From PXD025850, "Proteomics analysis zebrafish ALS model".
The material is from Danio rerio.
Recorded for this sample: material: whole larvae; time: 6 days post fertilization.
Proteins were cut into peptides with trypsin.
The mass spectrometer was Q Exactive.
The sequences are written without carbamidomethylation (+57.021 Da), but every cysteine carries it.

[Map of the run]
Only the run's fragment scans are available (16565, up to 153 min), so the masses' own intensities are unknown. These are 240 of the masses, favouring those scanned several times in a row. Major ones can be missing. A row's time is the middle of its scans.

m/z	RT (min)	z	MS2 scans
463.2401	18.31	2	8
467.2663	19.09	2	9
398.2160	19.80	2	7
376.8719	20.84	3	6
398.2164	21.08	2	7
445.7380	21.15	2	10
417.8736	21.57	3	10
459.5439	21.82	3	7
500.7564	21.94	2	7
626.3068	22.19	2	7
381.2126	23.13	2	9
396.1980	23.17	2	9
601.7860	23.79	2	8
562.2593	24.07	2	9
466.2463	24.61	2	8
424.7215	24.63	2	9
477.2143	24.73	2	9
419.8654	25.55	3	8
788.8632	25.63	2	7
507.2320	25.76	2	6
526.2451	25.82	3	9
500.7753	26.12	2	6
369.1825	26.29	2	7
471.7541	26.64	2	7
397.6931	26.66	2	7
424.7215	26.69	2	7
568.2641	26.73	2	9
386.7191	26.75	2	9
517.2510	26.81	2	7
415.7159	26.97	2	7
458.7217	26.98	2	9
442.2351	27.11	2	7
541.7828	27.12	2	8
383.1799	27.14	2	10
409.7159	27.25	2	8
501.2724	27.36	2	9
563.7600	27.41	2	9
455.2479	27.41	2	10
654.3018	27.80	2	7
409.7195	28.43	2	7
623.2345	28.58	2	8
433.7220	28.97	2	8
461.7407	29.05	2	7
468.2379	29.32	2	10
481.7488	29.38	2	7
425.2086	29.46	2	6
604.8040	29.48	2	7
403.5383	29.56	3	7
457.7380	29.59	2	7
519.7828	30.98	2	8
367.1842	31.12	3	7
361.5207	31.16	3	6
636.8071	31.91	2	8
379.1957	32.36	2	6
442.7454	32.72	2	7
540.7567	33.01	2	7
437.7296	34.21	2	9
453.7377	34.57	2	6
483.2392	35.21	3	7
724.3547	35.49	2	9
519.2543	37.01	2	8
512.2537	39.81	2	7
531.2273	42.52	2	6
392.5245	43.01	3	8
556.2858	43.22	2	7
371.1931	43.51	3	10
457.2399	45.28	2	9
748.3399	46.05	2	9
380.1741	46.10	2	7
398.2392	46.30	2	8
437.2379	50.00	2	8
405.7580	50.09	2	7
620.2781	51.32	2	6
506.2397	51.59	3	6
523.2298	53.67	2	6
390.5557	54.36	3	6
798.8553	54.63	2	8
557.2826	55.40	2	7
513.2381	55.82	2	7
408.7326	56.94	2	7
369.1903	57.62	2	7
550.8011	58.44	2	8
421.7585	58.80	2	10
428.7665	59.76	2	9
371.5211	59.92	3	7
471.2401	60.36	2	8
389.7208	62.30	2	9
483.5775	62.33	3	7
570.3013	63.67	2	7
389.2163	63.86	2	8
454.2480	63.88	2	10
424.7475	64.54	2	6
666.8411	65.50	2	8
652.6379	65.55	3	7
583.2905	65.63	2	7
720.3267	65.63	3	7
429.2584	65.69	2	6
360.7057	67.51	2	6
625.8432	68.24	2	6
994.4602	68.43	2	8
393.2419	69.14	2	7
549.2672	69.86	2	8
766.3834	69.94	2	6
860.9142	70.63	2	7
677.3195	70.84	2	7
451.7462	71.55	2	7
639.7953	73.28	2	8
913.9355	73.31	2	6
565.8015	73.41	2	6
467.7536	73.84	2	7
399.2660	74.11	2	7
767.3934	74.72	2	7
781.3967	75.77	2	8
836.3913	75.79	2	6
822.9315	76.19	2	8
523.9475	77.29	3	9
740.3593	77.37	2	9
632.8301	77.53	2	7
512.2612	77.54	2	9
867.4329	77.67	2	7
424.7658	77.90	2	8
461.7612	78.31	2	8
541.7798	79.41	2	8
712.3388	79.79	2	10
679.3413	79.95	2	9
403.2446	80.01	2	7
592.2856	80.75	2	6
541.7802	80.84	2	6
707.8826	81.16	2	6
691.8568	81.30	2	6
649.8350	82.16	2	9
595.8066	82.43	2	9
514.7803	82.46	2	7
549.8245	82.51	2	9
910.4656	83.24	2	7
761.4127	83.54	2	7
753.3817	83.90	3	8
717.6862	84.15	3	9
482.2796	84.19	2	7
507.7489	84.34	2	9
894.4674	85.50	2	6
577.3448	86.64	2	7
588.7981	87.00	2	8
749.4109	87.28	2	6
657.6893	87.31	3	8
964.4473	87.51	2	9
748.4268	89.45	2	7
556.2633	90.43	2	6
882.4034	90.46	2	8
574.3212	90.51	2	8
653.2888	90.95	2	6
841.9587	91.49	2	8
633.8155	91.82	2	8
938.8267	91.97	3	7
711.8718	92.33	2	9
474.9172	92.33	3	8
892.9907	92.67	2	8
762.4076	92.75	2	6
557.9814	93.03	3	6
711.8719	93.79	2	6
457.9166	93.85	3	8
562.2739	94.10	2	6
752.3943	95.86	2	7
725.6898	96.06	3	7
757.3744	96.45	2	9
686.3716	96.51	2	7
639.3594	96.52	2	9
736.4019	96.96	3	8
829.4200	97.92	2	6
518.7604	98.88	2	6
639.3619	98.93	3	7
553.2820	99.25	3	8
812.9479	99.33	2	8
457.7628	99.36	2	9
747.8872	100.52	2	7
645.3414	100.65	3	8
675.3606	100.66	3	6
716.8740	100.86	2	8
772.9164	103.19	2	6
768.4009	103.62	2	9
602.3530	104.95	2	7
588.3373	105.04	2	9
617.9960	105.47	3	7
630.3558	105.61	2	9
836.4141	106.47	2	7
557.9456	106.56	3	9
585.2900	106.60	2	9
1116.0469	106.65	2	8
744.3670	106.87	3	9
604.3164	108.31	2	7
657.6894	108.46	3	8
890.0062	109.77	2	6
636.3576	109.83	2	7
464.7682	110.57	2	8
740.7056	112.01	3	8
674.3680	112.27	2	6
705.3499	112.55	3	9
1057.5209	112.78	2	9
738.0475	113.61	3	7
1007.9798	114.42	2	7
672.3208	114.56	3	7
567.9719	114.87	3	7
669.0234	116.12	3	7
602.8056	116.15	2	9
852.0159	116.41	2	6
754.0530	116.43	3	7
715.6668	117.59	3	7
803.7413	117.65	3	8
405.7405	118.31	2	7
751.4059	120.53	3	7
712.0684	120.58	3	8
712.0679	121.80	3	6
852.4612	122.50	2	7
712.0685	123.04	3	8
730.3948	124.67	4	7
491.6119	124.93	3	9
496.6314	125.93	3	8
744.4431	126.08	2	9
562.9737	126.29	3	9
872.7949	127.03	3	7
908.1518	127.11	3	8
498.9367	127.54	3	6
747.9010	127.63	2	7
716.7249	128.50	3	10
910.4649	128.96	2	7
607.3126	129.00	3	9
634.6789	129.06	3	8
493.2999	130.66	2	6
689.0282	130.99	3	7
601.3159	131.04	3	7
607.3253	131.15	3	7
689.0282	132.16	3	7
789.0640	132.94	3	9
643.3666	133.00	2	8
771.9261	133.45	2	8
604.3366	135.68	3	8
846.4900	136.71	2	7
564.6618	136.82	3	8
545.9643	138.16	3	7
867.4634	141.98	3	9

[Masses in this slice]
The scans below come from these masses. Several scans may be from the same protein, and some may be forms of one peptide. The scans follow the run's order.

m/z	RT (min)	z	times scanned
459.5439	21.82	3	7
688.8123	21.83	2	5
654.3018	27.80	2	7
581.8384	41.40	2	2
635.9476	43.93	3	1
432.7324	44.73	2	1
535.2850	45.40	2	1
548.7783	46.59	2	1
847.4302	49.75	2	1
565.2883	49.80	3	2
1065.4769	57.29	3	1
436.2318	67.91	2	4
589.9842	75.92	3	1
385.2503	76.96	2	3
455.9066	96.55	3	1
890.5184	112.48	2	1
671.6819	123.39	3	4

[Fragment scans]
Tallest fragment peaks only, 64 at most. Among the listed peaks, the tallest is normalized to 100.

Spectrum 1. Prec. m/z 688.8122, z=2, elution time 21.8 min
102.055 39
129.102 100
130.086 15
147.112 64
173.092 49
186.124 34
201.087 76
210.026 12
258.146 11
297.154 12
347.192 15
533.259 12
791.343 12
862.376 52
Best hit: AEEGKAEEADAEK
How sure: 99%
Lower-ranked matches: nothing close
Source protein: Myristoylated alanine-rich C-kinase substrate (marcksb, F6NXD5)
Marked peaks: [(102.055, "Imm-E"), (129.102, "y1-H2O"), (130.086, "y1-NH3"), (147.112, "y1"), (173.092, "a2"), (186.124, "internal GK"), (201.087, "b2"), (258.146, "y2-H2O"), (347.192, "y3"), (533.259, "y5"), (791.343, "y7"), (862.376, "y8")]

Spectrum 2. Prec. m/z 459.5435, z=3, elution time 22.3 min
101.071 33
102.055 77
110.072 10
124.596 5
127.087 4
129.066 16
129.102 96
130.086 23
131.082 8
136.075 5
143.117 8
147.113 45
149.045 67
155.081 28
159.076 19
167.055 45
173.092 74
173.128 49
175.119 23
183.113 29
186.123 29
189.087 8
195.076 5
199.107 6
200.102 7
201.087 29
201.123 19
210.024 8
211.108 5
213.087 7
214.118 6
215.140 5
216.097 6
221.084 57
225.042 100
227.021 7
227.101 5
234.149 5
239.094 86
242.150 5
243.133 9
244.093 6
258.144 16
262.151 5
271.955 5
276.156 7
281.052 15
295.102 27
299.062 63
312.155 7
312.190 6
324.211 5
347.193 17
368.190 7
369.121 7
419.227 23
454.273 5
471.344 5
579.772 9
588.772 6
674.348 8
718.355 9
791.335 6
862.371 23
The same neutral mass as scan 1, in a different charge state and at about the same time. Recurring here: that scan's b2, y1, y3, y7 and y8.
Best hit: AEEGKAEEADAEK
How sure: 99%
Lower-ranked matches: nothing close
Source protein: Myristoylated alanine-rich C-kinase substrate (marcksb, F6NXD5)
Marked peaks: [(102.055, "Imm-E"), (129.102, "y1-H2O"), (130.086, "y1-NH3"), (147.113, "y1"), (173.092, "a2"), (201.087, "b2"), (258.144, "y2-H2O"), (276.156, "y2"), (347.193, "y3"), (579.772, "y11-H2O++"), (588.772, "y11++"), (791.335, "y7"), (862.371, "y8")]

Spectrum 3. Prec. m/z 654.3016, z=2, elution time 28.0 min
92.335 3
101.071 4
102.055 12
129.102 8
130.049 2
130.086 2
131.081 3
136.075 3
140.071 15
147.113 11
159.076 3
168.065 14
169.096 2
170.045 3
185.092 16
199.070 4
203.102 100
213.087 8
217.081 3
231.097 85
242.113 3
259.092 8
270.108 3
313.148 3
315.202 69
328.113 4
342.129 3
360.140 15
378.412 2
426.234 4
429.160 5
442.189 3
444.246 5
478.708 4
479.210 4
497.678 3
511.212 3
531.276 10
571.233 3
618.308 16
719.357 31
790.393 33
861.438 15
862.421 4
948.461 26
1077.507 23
Best hit: TEESAATSSEPAK
How sure: 99%
Lower-ranked matches: nothing close
Source protein: Myristoylated alanine-rich C-kinase substrate (marcksb, F6NXD5)
Marked peaks: [(102.055, "Imm-E"), (129.102, "y1-H2O"), (130.086, "y1-NH3"), (131.081, "internal SA-CO"), (147.113, "y1"), (159.076, "internal SA"), (169.096, "internal PA"), (199.070, "internal ES-H2O"), (203.102, "a2"), (213.087, "b2-H2O"), (217.081, "internal ES"), (231.097, "b2"), (259.092, "internal EE"), (315.202, "y3"), (342.129, "b3-H2O"), (360.140, "b3"), (426.234, "y4-H2O"), (429.160, "b4-H2O"), (444.246, "y4"), (531.276, "y5"), (571.233, "b6-H2O"), (618.308, "y6"), (719.357, "y7"), (790.393, "y8"), (861.438, "y9"), (948.461, "y10"), (1077.507, "y11")]

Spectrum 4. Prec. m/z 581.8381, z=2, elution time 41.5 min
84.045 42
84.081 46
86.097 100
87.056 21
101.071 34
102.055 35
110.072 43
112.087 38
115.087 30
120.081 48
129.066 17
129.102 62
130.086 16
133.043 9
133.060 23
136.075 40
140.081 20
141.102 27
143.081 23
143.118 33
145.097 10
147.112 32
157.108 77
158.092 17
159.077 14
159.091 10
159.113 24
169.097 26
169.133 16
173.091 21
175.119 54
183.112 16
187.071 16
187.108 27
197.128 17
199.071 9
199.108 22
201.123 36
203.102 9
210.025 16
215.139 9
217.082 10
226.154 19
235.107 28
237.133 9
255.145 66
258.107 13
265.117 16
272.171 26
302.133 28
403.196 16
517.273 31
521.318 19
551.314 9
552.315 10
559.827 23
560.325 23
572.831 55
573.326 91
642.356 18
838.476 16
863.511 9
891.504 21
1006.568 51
Best hit: RPAPVPTATPR
How sure: 99%
Lower-ranked matches: nothing close
Source protein: LIM domain-binding protein 3b isoform X1 (ldb3b, A0A8M2B2Z1)
Marked peaks: [(112.087, "Imm-R-NH3"), (157.108, "y1-H2O"), (158.092, "y1-NH3"), (175.119, "y1"), (237.133, "b2-NH3"), (255.145, "y2-NH3"), (272.171, "y2"), (521.318, "b5"), (572.831, "precursor-H2O++"), (573.326, "precursor-NH3++"), (642.356, "y6"), (838.476, "y8"), (863.511, "a9"), (891.504, "b9"), (1006.568, "y10")]

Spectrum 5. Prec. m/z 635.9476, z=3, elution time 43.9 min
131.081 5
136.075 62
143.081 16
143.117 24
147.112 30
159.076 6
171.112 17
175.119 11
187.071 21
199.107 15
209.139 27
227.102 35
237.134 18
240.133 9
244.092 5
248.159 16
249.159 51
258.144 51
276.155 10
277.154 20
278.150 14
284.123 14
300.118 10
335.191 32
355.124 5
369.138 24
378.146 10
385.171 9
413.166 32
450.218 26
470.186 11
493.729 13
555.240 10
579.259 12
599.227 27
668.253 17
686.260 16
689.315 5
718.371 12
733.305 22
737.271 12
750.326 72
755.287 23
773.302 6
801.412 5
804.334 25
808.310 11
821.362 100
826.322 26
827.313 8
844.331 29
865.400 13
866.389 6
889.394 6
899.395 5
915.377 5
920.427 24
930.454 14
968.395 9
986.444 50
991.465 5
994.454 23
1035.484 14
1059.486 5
Best hit: AAPEGEGESSAVANGEDSTK
How sure: 99%
Lower-ranked matches: nothing close
Source protein: Myristoylated alanine-rich C-kinase substrate (marcksb, F6NXD5)
Marked peaks: [(143.081, "b2"), (147.112, "y1"), (240.133, "b3"), (244.092, "internal GEG"), (248.159, "y2"), (258.144, "internal SAV"), (284.123, "internal PEG"), (335.191, "y3"), (413.166, "internal PEGE"), (450.218, "y4"), (470.186, "internal PEGEG"), (555.240, "b6"), (579.259, "y5"), (599.227, "internal PEGEGE"), (750.326, "y7"), (804.334, "y8-NH3"), (821.362, "y8"), (920.427, "y9"), (968.395, "b11-H2O"), (991.465, "y10")]

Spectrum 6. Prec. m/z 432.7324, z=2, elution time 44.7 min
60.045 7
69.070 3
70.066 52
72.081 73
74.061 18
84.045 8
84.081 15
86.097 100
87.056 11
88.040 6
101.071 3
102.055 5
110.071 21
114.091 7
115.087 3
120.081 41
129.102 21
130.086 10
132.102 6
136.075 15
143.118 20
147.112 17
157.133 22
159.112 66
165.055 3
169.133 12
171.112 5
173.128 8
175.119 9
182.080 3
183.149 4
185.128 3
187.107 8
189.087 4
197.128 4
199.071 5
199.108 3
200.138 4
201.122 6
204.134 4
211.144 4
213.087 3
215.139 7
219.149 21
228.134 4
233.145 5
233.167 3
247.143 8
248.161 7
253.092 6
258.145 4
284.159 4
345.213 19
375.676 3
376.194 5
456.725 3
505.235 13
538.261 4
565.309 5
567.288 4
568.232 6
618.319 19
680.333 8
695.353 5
Best hit: VFIENSR
How sure: 85%
Lower-ranked matches: nothing close
Source protein: Voltage-dependent calcium channel subunit alpha-2/delta-2a precursor (cacna2d2a, A0AB40E7N5)
Marked peaks: [(60.045, "Imm-S"), (72.081, "Imm-V"), (84.045, "Imm-E-H2O"), (86.097, "Imm-L/I"), (87.056, "Imm-N"), (102.055, "Imm-E"), (120.081, "Imm-F"), (175.119, "y1"), (219.149, "a2"), (247.143, "b2"), (376.194, "y3"), (505.235, "y4"), (618.319, "y5")]

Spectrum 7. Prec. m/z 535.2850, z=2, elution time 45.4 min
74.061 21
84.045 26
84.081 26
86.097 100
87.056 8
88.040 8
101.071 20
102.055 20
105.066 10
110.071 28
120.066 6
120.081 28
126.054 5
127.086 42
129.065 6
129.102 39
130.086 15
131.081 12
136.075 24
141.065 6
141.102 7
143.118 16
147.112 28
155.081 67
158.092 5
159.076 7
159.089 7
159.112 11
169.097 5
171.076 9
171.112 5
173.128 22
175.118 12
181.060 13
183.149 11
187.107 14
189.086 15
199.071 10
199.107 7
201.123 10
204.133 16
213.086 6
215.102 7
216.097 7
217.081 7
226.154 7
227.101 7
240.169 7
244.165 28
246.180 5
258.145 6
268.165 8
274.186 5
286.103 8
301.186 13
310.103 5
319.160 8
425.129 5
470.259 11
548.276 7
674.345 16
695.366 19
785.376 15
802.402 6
Best hit: GPIQGGLQDGK
How sure: 99%
Lower-ranked matches: nothing close
Source protein: Galectin (lgals9l3, Q6TLH6)
Marked peaks: [(84.045, "Imm-Q-NH3"), (84.081, "Imm-K-NH3"), (86.097, "Imm-L/I"), (88.040, "Imm-D"), (101.071, "Imm-Q"), (127.086, "a2"), (129.102, "y1-H2O"), (130.086, "y1-NH3"), (147.112, "y1"), (155.081, "b2"), (187.107, "y2-NH3"), (204.133, "y2"), (240.169, "a3"), (268.165, "b3"), (319.160, "y3"), (674.345, "y7"), (785.376, "y8-NH3"), (802.402, "y8")]

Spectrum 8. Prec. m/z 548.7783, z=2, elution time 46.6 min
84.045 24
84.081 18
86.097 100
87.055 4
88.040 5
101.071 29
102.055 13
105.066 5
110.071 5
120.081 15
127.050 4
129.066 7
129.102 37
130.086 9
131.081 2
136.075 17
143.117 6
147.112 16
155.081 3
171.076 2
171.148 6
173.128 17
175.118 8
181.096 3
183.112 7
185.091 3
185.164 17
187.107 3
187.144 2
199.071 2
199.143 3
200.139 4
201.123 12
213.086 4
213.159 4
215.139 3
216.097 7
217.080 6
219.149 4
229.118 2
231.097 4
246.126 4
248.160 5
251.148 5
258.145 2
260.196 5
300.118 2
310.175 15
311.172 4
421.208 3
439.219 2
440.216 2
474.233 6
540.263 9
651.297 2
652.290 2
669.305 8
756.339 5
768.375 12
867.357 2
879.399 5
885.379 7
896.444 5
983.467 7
Best hit: LSQVETEYK
How sure: 99%
Lower-ranked matches: nothing close
Source protein: Voltage-dependent calcium channel subunit alpha-2/delta-2a precursor (cacna2d2a, A0AB40E7N5)
Marked peaks: [(84.045, "Imm-E-H2O"), (84.081, "Imm-K-NH3"), (86.097, "Imm-L/I"), (101.071, "Imm-Q"), (102.055, "Imm-E"), (129.102, "y1-H2O"), (130.086, "y1-NH3"), (136.075, "Imm-Y"), (147.112, "y1"), (173.128, "a2"), (183.112, "b2-H2O"), (201.123, "b2"), (213.086, "internal ET-H2O"), (216.097, "internal SQ"), (229.118, "internal VE"), (231.097, "internal ET"), (310.175, "y2"), (311.172, "b3-H2O"), (421.208, "y3-H2O"), (439.219, "y3"), (540.263, "y4"), (651.297, "y5-H2O"), (669.305, "y5"), (768.375, "y6"), (879.399, "y7-NH3"), (896.444, "y7"), (983.467, "y8")]

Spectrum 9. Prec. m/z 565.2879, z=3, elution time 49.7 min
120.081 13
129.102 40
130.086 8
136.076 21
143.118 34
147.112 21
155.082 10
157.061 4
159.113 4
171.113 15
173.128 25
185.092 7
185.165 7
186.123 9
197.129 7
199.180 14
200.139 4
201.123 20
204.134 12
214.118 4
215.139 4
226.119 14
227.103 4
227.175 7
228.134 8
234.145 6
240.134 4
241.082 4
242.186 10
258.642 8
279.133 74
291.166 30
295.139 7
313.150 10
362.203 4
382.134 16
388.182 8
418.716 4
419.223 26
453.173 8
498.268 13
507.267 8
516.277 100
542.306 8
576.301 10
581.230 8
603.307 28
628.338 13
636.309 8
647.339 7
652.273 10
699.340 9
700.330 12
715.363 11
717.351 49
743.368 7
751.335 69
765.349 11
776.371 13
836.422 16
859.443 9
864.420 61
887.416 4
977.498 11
Best hit: VAQAHEDIINSPGASGK
How sure: 99%
Lower-ranked matches: nothing close
Source protein: Crystallin, zeta (quinone reductase) (cryz, A5PN39)
Marked peaks: [(129.102, "y1-H2O"), (130.086, "y1-NH3"), (143.118, "a2"), (147.112, "y1"), (155.082, "internal PG"), (171.113, "b2"), (185.092, "internal SP"), (186.123, "y2-H2O"), (199.180, "internal II-CO"), (200.139, "internal IN-CO"), (204.134, "y2"), (226.119, "internal PGA"), (227.175, "internal II"), (228.134, "internal IN"), (258.642, "y6++"), (291.166, "y3"), (313.150, "internal SPGA"), (362.203, "y4"), (382.134, "internal HED"), (419.223, "y5"), (453.173, "internal AHED"), (498.268, "y6-H2O"), (507.267, "b5"), (516.277, "y6"), (603.307, "y7"), (636.309, "b6"), (699.340, "y8-H2O"), (700.330, "y8-NH3"), (717.351, "y8"), (751.335, "b7"), (836.422, "a8"), (864.420, "b8"), (977.498, "b9")]

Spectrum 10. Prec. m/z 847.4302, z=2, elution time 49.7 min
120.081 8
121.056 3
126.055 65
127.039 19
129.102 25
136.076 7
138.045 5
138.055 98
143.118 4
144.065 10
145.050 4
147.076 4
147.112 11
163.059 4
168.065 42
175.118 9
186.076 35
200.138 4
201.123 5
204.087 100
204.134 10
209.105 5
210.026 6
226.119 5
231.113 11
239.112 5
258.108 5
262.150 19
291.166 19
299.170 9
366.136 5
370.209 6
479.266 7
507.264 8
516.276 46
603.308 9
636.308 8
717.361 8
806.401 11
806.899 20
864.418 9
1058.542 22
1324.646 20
Same neutral mass as scan 9, at another charge and at about the same time. Recurring here: scan 9's b5, b6, b8, y1, y2, y3, y6 and y7.
Best hit: VAQAHEDIINSPGASGK
How sure: 99%
Lower-ranked matches: nothing close
Source protein: Crystallin, zeta (quinone reductase) (cryz, A5PN39)
Marked peaks: [(129.102, "y1-H2O"), (143.118, "a2"), (147.112, "y1"), (204.134, "y2"), (226.119, "internal PGA"), (291.166, "y3"), (299.170, "b3"), (370.209, "b4"), (507.264, "b5"), (516.276, "y6"), (603.308, "y7"), (636.308, "b6"), (864.418, "b8"), (1058.542, "y11"), (1324.646, "y13")]

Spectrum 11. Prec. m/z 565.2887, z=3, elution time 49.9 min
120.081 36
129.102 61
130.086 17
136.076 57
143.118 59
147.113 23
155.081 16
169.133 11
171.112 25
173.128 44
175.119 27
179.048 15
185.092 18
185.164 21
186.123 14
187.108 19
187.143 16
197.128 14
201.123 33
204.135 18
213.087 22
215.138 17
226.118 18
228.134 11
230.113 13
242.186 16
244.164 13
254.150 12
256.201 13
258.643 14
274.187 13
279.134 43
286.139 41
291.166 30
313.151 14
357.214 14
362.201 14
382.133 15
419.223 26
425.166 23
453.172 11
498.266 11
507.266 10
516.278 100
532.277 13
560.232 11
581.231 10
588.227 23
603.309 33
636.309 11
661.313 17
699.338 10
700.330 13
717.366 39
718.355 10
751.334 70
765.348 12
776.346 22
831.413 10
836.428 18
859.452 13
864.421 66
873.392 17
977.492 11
The same neutral mass as scan 10, in a different charge state and at about the same time. Recurring here: scan 10's b5, b6, b8, y1, y2, y3, y6 and y7.
Best hit: VAQAHEDIINSPGASGK
How sure: 99%
Lower-ranked matches: nothing close
Source protein: Crystallin, zeta (quinone reductase) (cryz, A5PN39)
Marked peaks: [(129.102, "y1-H2O"), (130.086, "y1-NH3"), (143.118, "a2"), (147.113, "y1"), (155.081, "internal PG"), (171.112, "b2"), (185.092, "internal SP"), (186.123, "y2-H2O"), (187.108, "y2-NH3"), (204.135, "y2"), (226.118, "internal PGA"), (228.134, "internal IN"), (258.643, "y6++"), (291.166, "y3"), (313.151, "internal SPGA"), (362.201, "y4"), (382.133, "internal HED"), (419.223, "y5"), (453.172, "internal AHED"), (498.266, "y6-H2O"), (507.266, "b5"), (516.278, "y6"), (603.309, "y7"), (636.309, "b6"), (699.338, "y8-H2O"), (700.330, "y8-NH3"), (751.334, "b7"), (836.428, "a8"), (864.421, "b8"), (977.492, "b9")]

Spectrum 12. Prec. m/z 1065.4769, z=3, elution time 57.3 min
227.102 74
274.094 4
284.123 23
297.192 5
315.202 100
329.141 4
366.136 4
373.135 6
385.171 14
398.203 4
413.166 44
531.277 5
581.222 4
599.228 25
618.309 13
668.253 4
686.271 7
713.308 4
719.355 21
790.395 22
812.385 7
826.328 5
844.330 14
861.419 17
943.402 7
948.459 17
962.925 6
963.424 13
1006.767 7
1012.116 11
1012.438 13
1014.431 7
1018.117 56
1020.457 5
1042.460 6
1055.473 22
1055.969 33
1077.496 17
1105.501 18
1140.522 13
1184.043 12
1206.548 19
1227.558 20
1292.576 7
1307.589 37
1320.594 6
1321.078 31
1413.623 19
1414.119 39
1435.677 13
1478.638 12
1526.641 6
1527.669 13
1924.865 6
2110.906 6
Relative to scan 3, the neutral mass is about 1886.82 Da heavier. Recurring here: that scan's y3, y5, y6, y7, y8, y9, y10 and y11.
Best hit: AAPEGEGESSAVANGEDSTKTEESAATSSEPAK
How sure: 99%
Lower-ranked matches: nothing close
Source protein: Myristoylated alanine-rich C-kinase substrate (marcksb, F6NXD5)
Marked peaks: [(227.102, "internal PE"), (284.123, "internal PEG"), (297.192, "y3-H2O"), (315.202, "y3"), (373.135, "internal EGEG"), (385.171, "internal SEPA"), (413.166, "internal PEGE"), (531.277, "y5"), (599.228, "internal PEGEGE"), (618.309, "y6"), (719.355, "y7"), (790.395, "y8"), (812.385, "y16++"), (861.419, "y9"), (948.459, "y10"), (962.925, "y19++"), (963.424, "y19++ isotope"), (1018.117, "y31+++"), (1055.473, "y21++"), (1055.969, "y21++ isotope"), (1077.496, "y11"), (1140.522, "y23++"), (1184.043, "y24++"), (1206.548, "y12"), (1227.558, "y25++"), (1307.589, "y13"), (1320.594, "y27++"), (1413.623, "y29++"), (1414.119, "y29++ isotope"), (1435.677, "y14"), (1924.865, "y19")]

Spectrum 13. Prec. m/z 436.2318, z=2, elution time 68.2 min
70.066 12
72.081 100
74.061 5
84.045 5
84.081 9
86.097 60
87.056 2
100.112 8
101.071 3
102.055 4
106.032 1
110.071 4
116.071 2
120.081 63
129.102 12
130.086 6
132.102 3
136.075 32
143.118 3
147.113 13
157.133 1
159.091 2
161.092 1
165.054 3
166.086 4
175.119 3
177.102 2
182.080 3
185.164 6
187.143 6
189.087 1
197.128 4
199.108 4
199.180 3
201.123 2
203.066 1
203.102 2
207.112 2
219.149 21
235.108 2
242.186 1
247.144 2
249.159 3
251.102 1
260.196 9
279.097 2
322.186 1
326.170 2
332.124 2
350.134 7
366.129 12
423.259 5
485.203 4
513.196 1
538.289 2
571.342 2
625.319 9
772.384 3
Best hit: VFSDYLK
How sure: 99%
Lower-ranked matches: nothing close
Source protein: Fructose-bisphosphate aldolase (aldoaa, Q803Q7)
Marked peaks: [(72.081, "Imm-V"), (84.081, "Imm-K-NH3"), (86.097, "Imm-L/I"), (120.081, "Imm-F"), (129.102, "y1-H2O"), (130.086, "y1-NH3"), (136.075, "Imm-Y"), (147.113, "y1"), (203.066, "internal SD"), (207.112, "internal FS-CO"), (219.149, "a2"), (235.108, "internal FS"), (242.186, "y2-H2O"), (247.144, "b2"), (251.102, "internal DY-CO"), (260.196, "y2"), (279.097, "internal DY"), (332.124, "internal FSD-H2O"), (350.134, "internal FSD"), (366.129, "internal SDY"), (423.259, "y3"), (513.196, "internal FSDY"), (538.289, "y4"), (625.319, "y5"), (772.384, "y6")]

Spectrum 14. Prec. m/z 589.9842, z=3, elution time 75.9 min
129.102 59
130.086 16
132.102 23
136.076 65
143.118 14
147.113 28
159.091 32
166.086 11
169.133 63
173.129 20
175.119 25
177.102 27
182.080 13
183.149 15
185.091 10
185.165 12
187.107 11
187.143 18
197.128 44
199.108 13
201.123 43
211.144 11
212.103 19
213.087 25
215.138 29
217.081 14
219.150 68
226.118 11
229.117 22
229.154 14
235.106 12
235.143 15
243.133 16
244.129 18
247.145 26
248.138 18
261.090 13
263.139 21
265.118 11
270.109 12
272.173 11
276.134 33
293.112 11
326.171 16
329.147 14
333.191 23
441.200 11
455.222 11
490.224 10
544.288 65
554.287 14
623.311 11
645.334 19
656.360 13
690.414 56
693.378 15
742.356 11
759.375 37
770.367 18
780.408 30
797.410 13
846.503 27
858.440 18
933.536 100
Best hit: IPVEDKDLVNTPNWK
How sure: 90%
Lower-ranked matches: nothing close
Source protein: Desmocollin 2-like protein (dsc2l, F1QSQ0)
Marked peaks: [(129.102, "y1-H2O"), (130.086, "y1-NH3"), (147.113, "y1"), (159.091, "Imm-W"), (183.149, "a2"), (211.144, "b2"), (333.191, "y2"), (544.288, "y4"), (554.287, "b5"), (645.334, "y5"), (742.356, "y6-NH3"), (759.375, "y6"), (797.410, "b7"), (858.440, "y7")]

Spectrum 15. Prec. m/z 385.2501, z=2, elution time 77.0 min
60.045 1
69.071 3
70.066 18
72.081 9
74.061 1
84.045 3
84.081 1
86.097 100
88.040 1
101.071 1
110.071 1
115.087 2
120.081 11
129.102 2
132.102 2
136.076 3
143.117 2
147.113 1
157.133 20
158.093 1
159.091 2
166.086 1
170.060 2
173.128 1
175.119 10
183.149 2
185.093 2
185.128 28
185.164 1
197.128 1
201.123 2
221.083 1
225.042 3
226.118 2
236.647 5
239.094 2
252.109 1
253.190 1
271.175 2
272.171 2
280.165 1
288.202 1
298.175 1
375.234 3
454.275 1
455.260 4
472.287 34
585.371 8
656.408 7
Best hit: LALPVTR
How sure: 50%
Lower-ranked matches: IAIPVTR (prob. 45%)
The I/L forms fit the peaks equally well.
Source protein: DnaJ homolog subfamily C member 14 isoform X1 (dnajc14, A0AB32TX49)
Marked peaks (best match): [(70.066, "Imm-P"), (72.081, "Imm-V"), (74.061, "Imm-T"), (86.097, "Imm-L/I"), (157.133, "a2"), (158.093, "y1-NH3"), (173.128, "internal VT-CO"), (175.119, "y1"), (185.128, "b2"), (197.128, "internal PV"), (201.123, "internal VT"), (236.647, "y4++"), (280.165, "internal PVT-H2O"), (298.175, "internal PVT"), (375.234, "y3"), (454.275, "y4-H2O"), (455.260, "y4-NH3"), (472.287, "y4"), (585.371, "y5"), (656.408, "y6")]

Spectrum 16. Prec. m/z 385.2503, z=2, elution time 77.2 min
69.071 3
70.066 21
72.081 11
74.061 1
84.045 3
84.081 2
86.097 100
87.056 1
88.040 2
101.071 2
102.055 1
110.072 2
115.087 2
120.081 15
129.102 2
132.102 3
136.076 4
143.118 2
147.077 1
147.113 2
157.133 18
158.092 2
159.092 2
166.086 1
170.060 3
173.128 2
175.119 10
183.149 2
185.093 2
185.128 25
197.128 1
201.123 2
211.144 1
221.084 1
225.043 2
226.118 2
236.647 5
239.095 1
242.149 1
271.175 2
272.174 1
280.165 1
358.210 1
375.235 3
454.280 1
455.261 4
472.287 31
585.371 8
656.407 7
Best hit: LALPVTR
How sure: 45%
Lower-ranked matches: IAIPVTR (prob. 45%)
The I/L forms fit the peaks equally well.
Source protein: DnaJ homolog subfamily C member 14 isoform X1 (dnajc14, A0AB32TX49)
Marked peaks (best match): [(70.066, "Imm-P"), (72.081, "Imm-V"), (74.061, "Imm-T"), (86.097, "Imm-L/I"), (157.133, "a2"), (158.092, "y1-NH3"), (173.128, "internal VT-CO"), (175.119, "y1"), (183.149, "internal LP-CO"), (185.128, "b2"), (197.128, "internal PV"), (201.123, "internal VT"), (211.144, "internal LP"), (236.647, "y4++"), (358.210, "y3-NH3"), (375.235, "y3"), (454.280, "y4-H2O"), (455.261, "y4-NH3"), (472.287, "y4"), (585.371, "y5"), (656.407, "y6")]

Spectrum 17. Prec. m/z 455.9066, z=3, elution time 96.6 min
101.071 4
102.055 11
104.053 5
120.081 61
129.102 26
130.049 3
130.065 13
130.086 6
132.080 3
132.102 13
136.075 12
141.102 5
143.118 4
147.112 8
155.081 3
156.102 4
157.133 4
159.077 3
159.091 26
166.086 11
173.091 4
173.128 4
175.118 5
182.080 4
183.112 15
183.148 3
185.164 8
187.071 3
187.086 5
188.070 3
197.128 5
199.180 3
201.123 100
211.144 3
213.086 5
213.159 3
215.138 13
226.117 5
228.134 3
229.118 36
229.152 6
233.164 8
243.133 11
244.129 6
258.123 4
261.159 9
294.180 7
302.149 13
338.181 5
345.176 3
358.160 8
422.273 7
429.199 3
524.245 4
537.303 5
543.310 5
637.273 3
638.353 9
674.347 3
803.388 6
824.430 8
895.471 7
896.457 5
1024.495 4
Best hit: LDLEAWTDKFK
How sure: 99%
Lower-ranked matches: nothing close
Source protein: Voltage-dependent calcium channel subunit alpha-2/delta-2a precursor (cacna2d2a, A0AB40E7N5)
Marked peaks: [(102.055, "Imm-E"), (120.081, "Imm-F"), (129.102, "y1-H2O"), (130.086, "y1-NH3"), (147.112, "y1"), (159.091, "Imm-W"), (201.123, "a2"), (215.138, "internal LE-CO"), (229.118, "b2"), (243.133, "internal LE"), (244.129, "internal DK"), (258.123, "internal AW"), (294.180, "y2"), (345.176, "internal TDK"), (358.160, "internal DLE"), (422.273, "y3"), (429.199, "internal DLEA"), (537.303, "y4"), (638.353, "y5"), (824.430, "y6"), (895.471, "y7"), (1024.495, "y8")]

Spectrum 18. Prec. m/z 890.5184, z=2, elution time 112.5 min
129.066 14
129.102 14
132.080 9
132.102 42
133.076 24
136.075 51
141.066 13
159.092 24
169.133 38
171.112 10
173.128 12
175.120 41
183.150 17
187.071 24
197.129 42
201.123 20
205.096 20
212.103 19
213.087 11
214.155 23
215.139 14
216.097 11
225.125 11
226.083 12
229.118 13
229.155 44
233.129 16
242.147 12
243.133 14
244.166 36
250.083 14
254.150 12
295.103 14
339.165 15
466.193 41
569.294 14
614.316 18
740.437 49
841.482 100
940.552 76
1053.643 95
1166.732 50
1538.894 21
Best hit: QLDSGLLLVTGPLAINR
How sure: 90%
Lower-ranked matches: nothing close
Source protein: Large ribosomal subunit protein eL6 (rpl6, Q567N5)
Marked peaks: [(171.112, "internal GL"), (173.128, "internal VT-CO"), (175.120, "y1"), (201.123, "internal VT"), (214.155, "a2"), (225.125, "b2-NH3"), (229.118, "internal LD"), (242.147, "b2"), (339.165, "b3-H2O"), (614.316, "b6"), (740.437, "y7"), (841.482, "y8"), (940.552, "y9"), (1053.643, "y10"), (1166.732, "y11"), (1538.894, "y15")]

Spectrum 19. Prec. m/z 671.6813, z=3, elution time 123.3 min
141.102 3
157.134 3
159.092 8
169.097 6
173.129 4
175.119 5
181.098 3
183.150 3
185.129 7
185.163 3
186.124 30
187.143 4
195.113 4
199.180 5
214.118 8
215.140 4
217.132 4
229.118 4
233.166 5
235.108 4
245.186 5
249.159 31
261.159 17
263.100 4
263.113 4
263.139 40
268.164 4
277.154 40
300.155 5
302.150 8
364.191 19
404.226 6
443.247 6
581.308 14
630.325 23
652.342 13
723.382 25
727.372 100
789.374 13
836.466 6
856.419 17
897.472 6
Best hit: NVFDEAILAALEPPETQR
How sure: 90%
Lower-ranked matches: nothing close
Source protein: Cell division control protein 42 homolog (cdc42, Q52WY2)
Marked peaks: [(157.134, "internal AI-CO"), (175.119, "y1"), (185.129, "internal AI"), (186.124, "a2"), (195.113, "internal PP"), (214.118, "b2"), (235.108, "internal FD-CO"), (263.100, "internal FD"), (364.191, "y6++"), (404.226, "y3"), (630.325, "y5"), (727.372, "y6"), (789.374, "b7"), (856.419, "y7")]

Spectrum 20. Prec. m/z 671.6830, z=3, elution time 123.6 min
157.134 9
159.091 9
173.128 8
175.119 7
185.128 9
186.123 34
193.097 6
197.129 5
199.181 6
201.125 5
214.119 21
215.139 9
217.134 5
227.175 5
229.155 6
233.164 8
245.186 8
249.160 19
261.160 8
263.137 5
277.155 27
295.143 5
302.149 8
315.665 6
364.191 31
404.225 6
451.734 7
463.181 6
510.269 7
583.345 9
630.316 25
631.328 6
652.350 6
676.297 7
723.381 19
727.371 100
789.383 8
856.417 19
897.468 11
The same precursor as scan 19 and at about the same time. Shared peaks include scan 19's b2, b7, y1, y3, y5, y6, y6++ and y7.
Best hit: NVFDEAILAALEPPETQR
How sure: 90%
Lower-ranked matches: nothing close
Source protein: Cell division control protein 42 homolog (cdc42, Q52WY2)
Marked peaks: [(157.134, "internal AI-CO"), (175.119, "y1"), (185.128, "internal AI"), (186.123, "a2"), (199.181, "internal IL-CO"), (214.119, "b2"), (227.175, "internal IL"), (315.665, "y5++"), (364.191, "y6++"), (404.225, "y3"), (463.181, "internal FDEA"), (630.316, "y5"), (676.297, "b6"), (727.371, "y6"), (789.383, "b7"), (856.417, "y7")]

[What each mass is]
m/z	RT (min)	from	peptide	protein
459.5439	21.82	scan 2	AEEGKAEEADAEK	marcksb
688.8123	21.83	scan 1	AEEGKAEEADAEK	marcksb
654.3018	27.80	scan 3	TEESAATSSEPAK	marcksb
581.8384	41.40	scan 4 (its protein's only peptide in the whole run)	RPAPVPTATPR	ldb3b (rests on one peptide)
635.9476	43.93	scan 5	AAPEGEGESSAVANGEDSTK	marcksb
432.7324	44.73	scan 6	VFIENSR	cacna2d2a
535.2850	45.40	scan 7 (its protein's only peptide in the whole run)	GPIQGGLQDGK	lgals9l3 (rests on one peptide)
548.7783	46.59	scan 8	LSQVETEYK	cacna2d2a
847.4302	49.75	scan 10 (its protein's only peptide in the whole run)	VAQAHEDIINSPGASGK	cryz (rests on one peptide)
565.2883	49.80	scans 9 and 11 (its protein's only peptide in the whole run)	VAQAHEDIINSPGASGK	cryz (rests on one peptide)
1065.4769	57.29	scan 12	AAPEGEGESSAVANGEDSTKTEESAATSSEPAK	marcksb
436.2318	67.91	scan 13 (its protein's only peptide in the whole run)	VFSDYLK	aldoaa (rests on one peptide)
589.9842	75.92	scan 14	IPVEDKDLVNTPNWK	dsc2l
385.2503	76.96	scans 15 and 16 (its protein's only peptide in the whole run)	LALPVTR (I or L uncertain)	dnajc14 (rests on one peptide)
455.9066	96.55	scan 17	LDLEAWTDKFK	cacna2d2a
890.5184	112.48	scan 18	QLDSGLLLVTGPLAINR	rpl6
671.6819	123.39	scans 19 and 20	NVFDEAILAALEPPETQR	cdc42

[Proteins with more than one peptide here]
- Scans 1, 2, 3, 5 and 12: 4 peptides of Myristoylated alanine-rich C-kinase substrate (marcksb, F6NXD5). These scans cover residues 65-110 of its 227 residues.
- Scans 6, 8 and 17: 3 peptides of Voltage-dependent calcium channel subunit alpha-2/delta-2a precursor (cacna2d2a, A0AB40E7N5). These scans cover residues 203-209, 815-825 and 1040-1048 of its 1109 residues.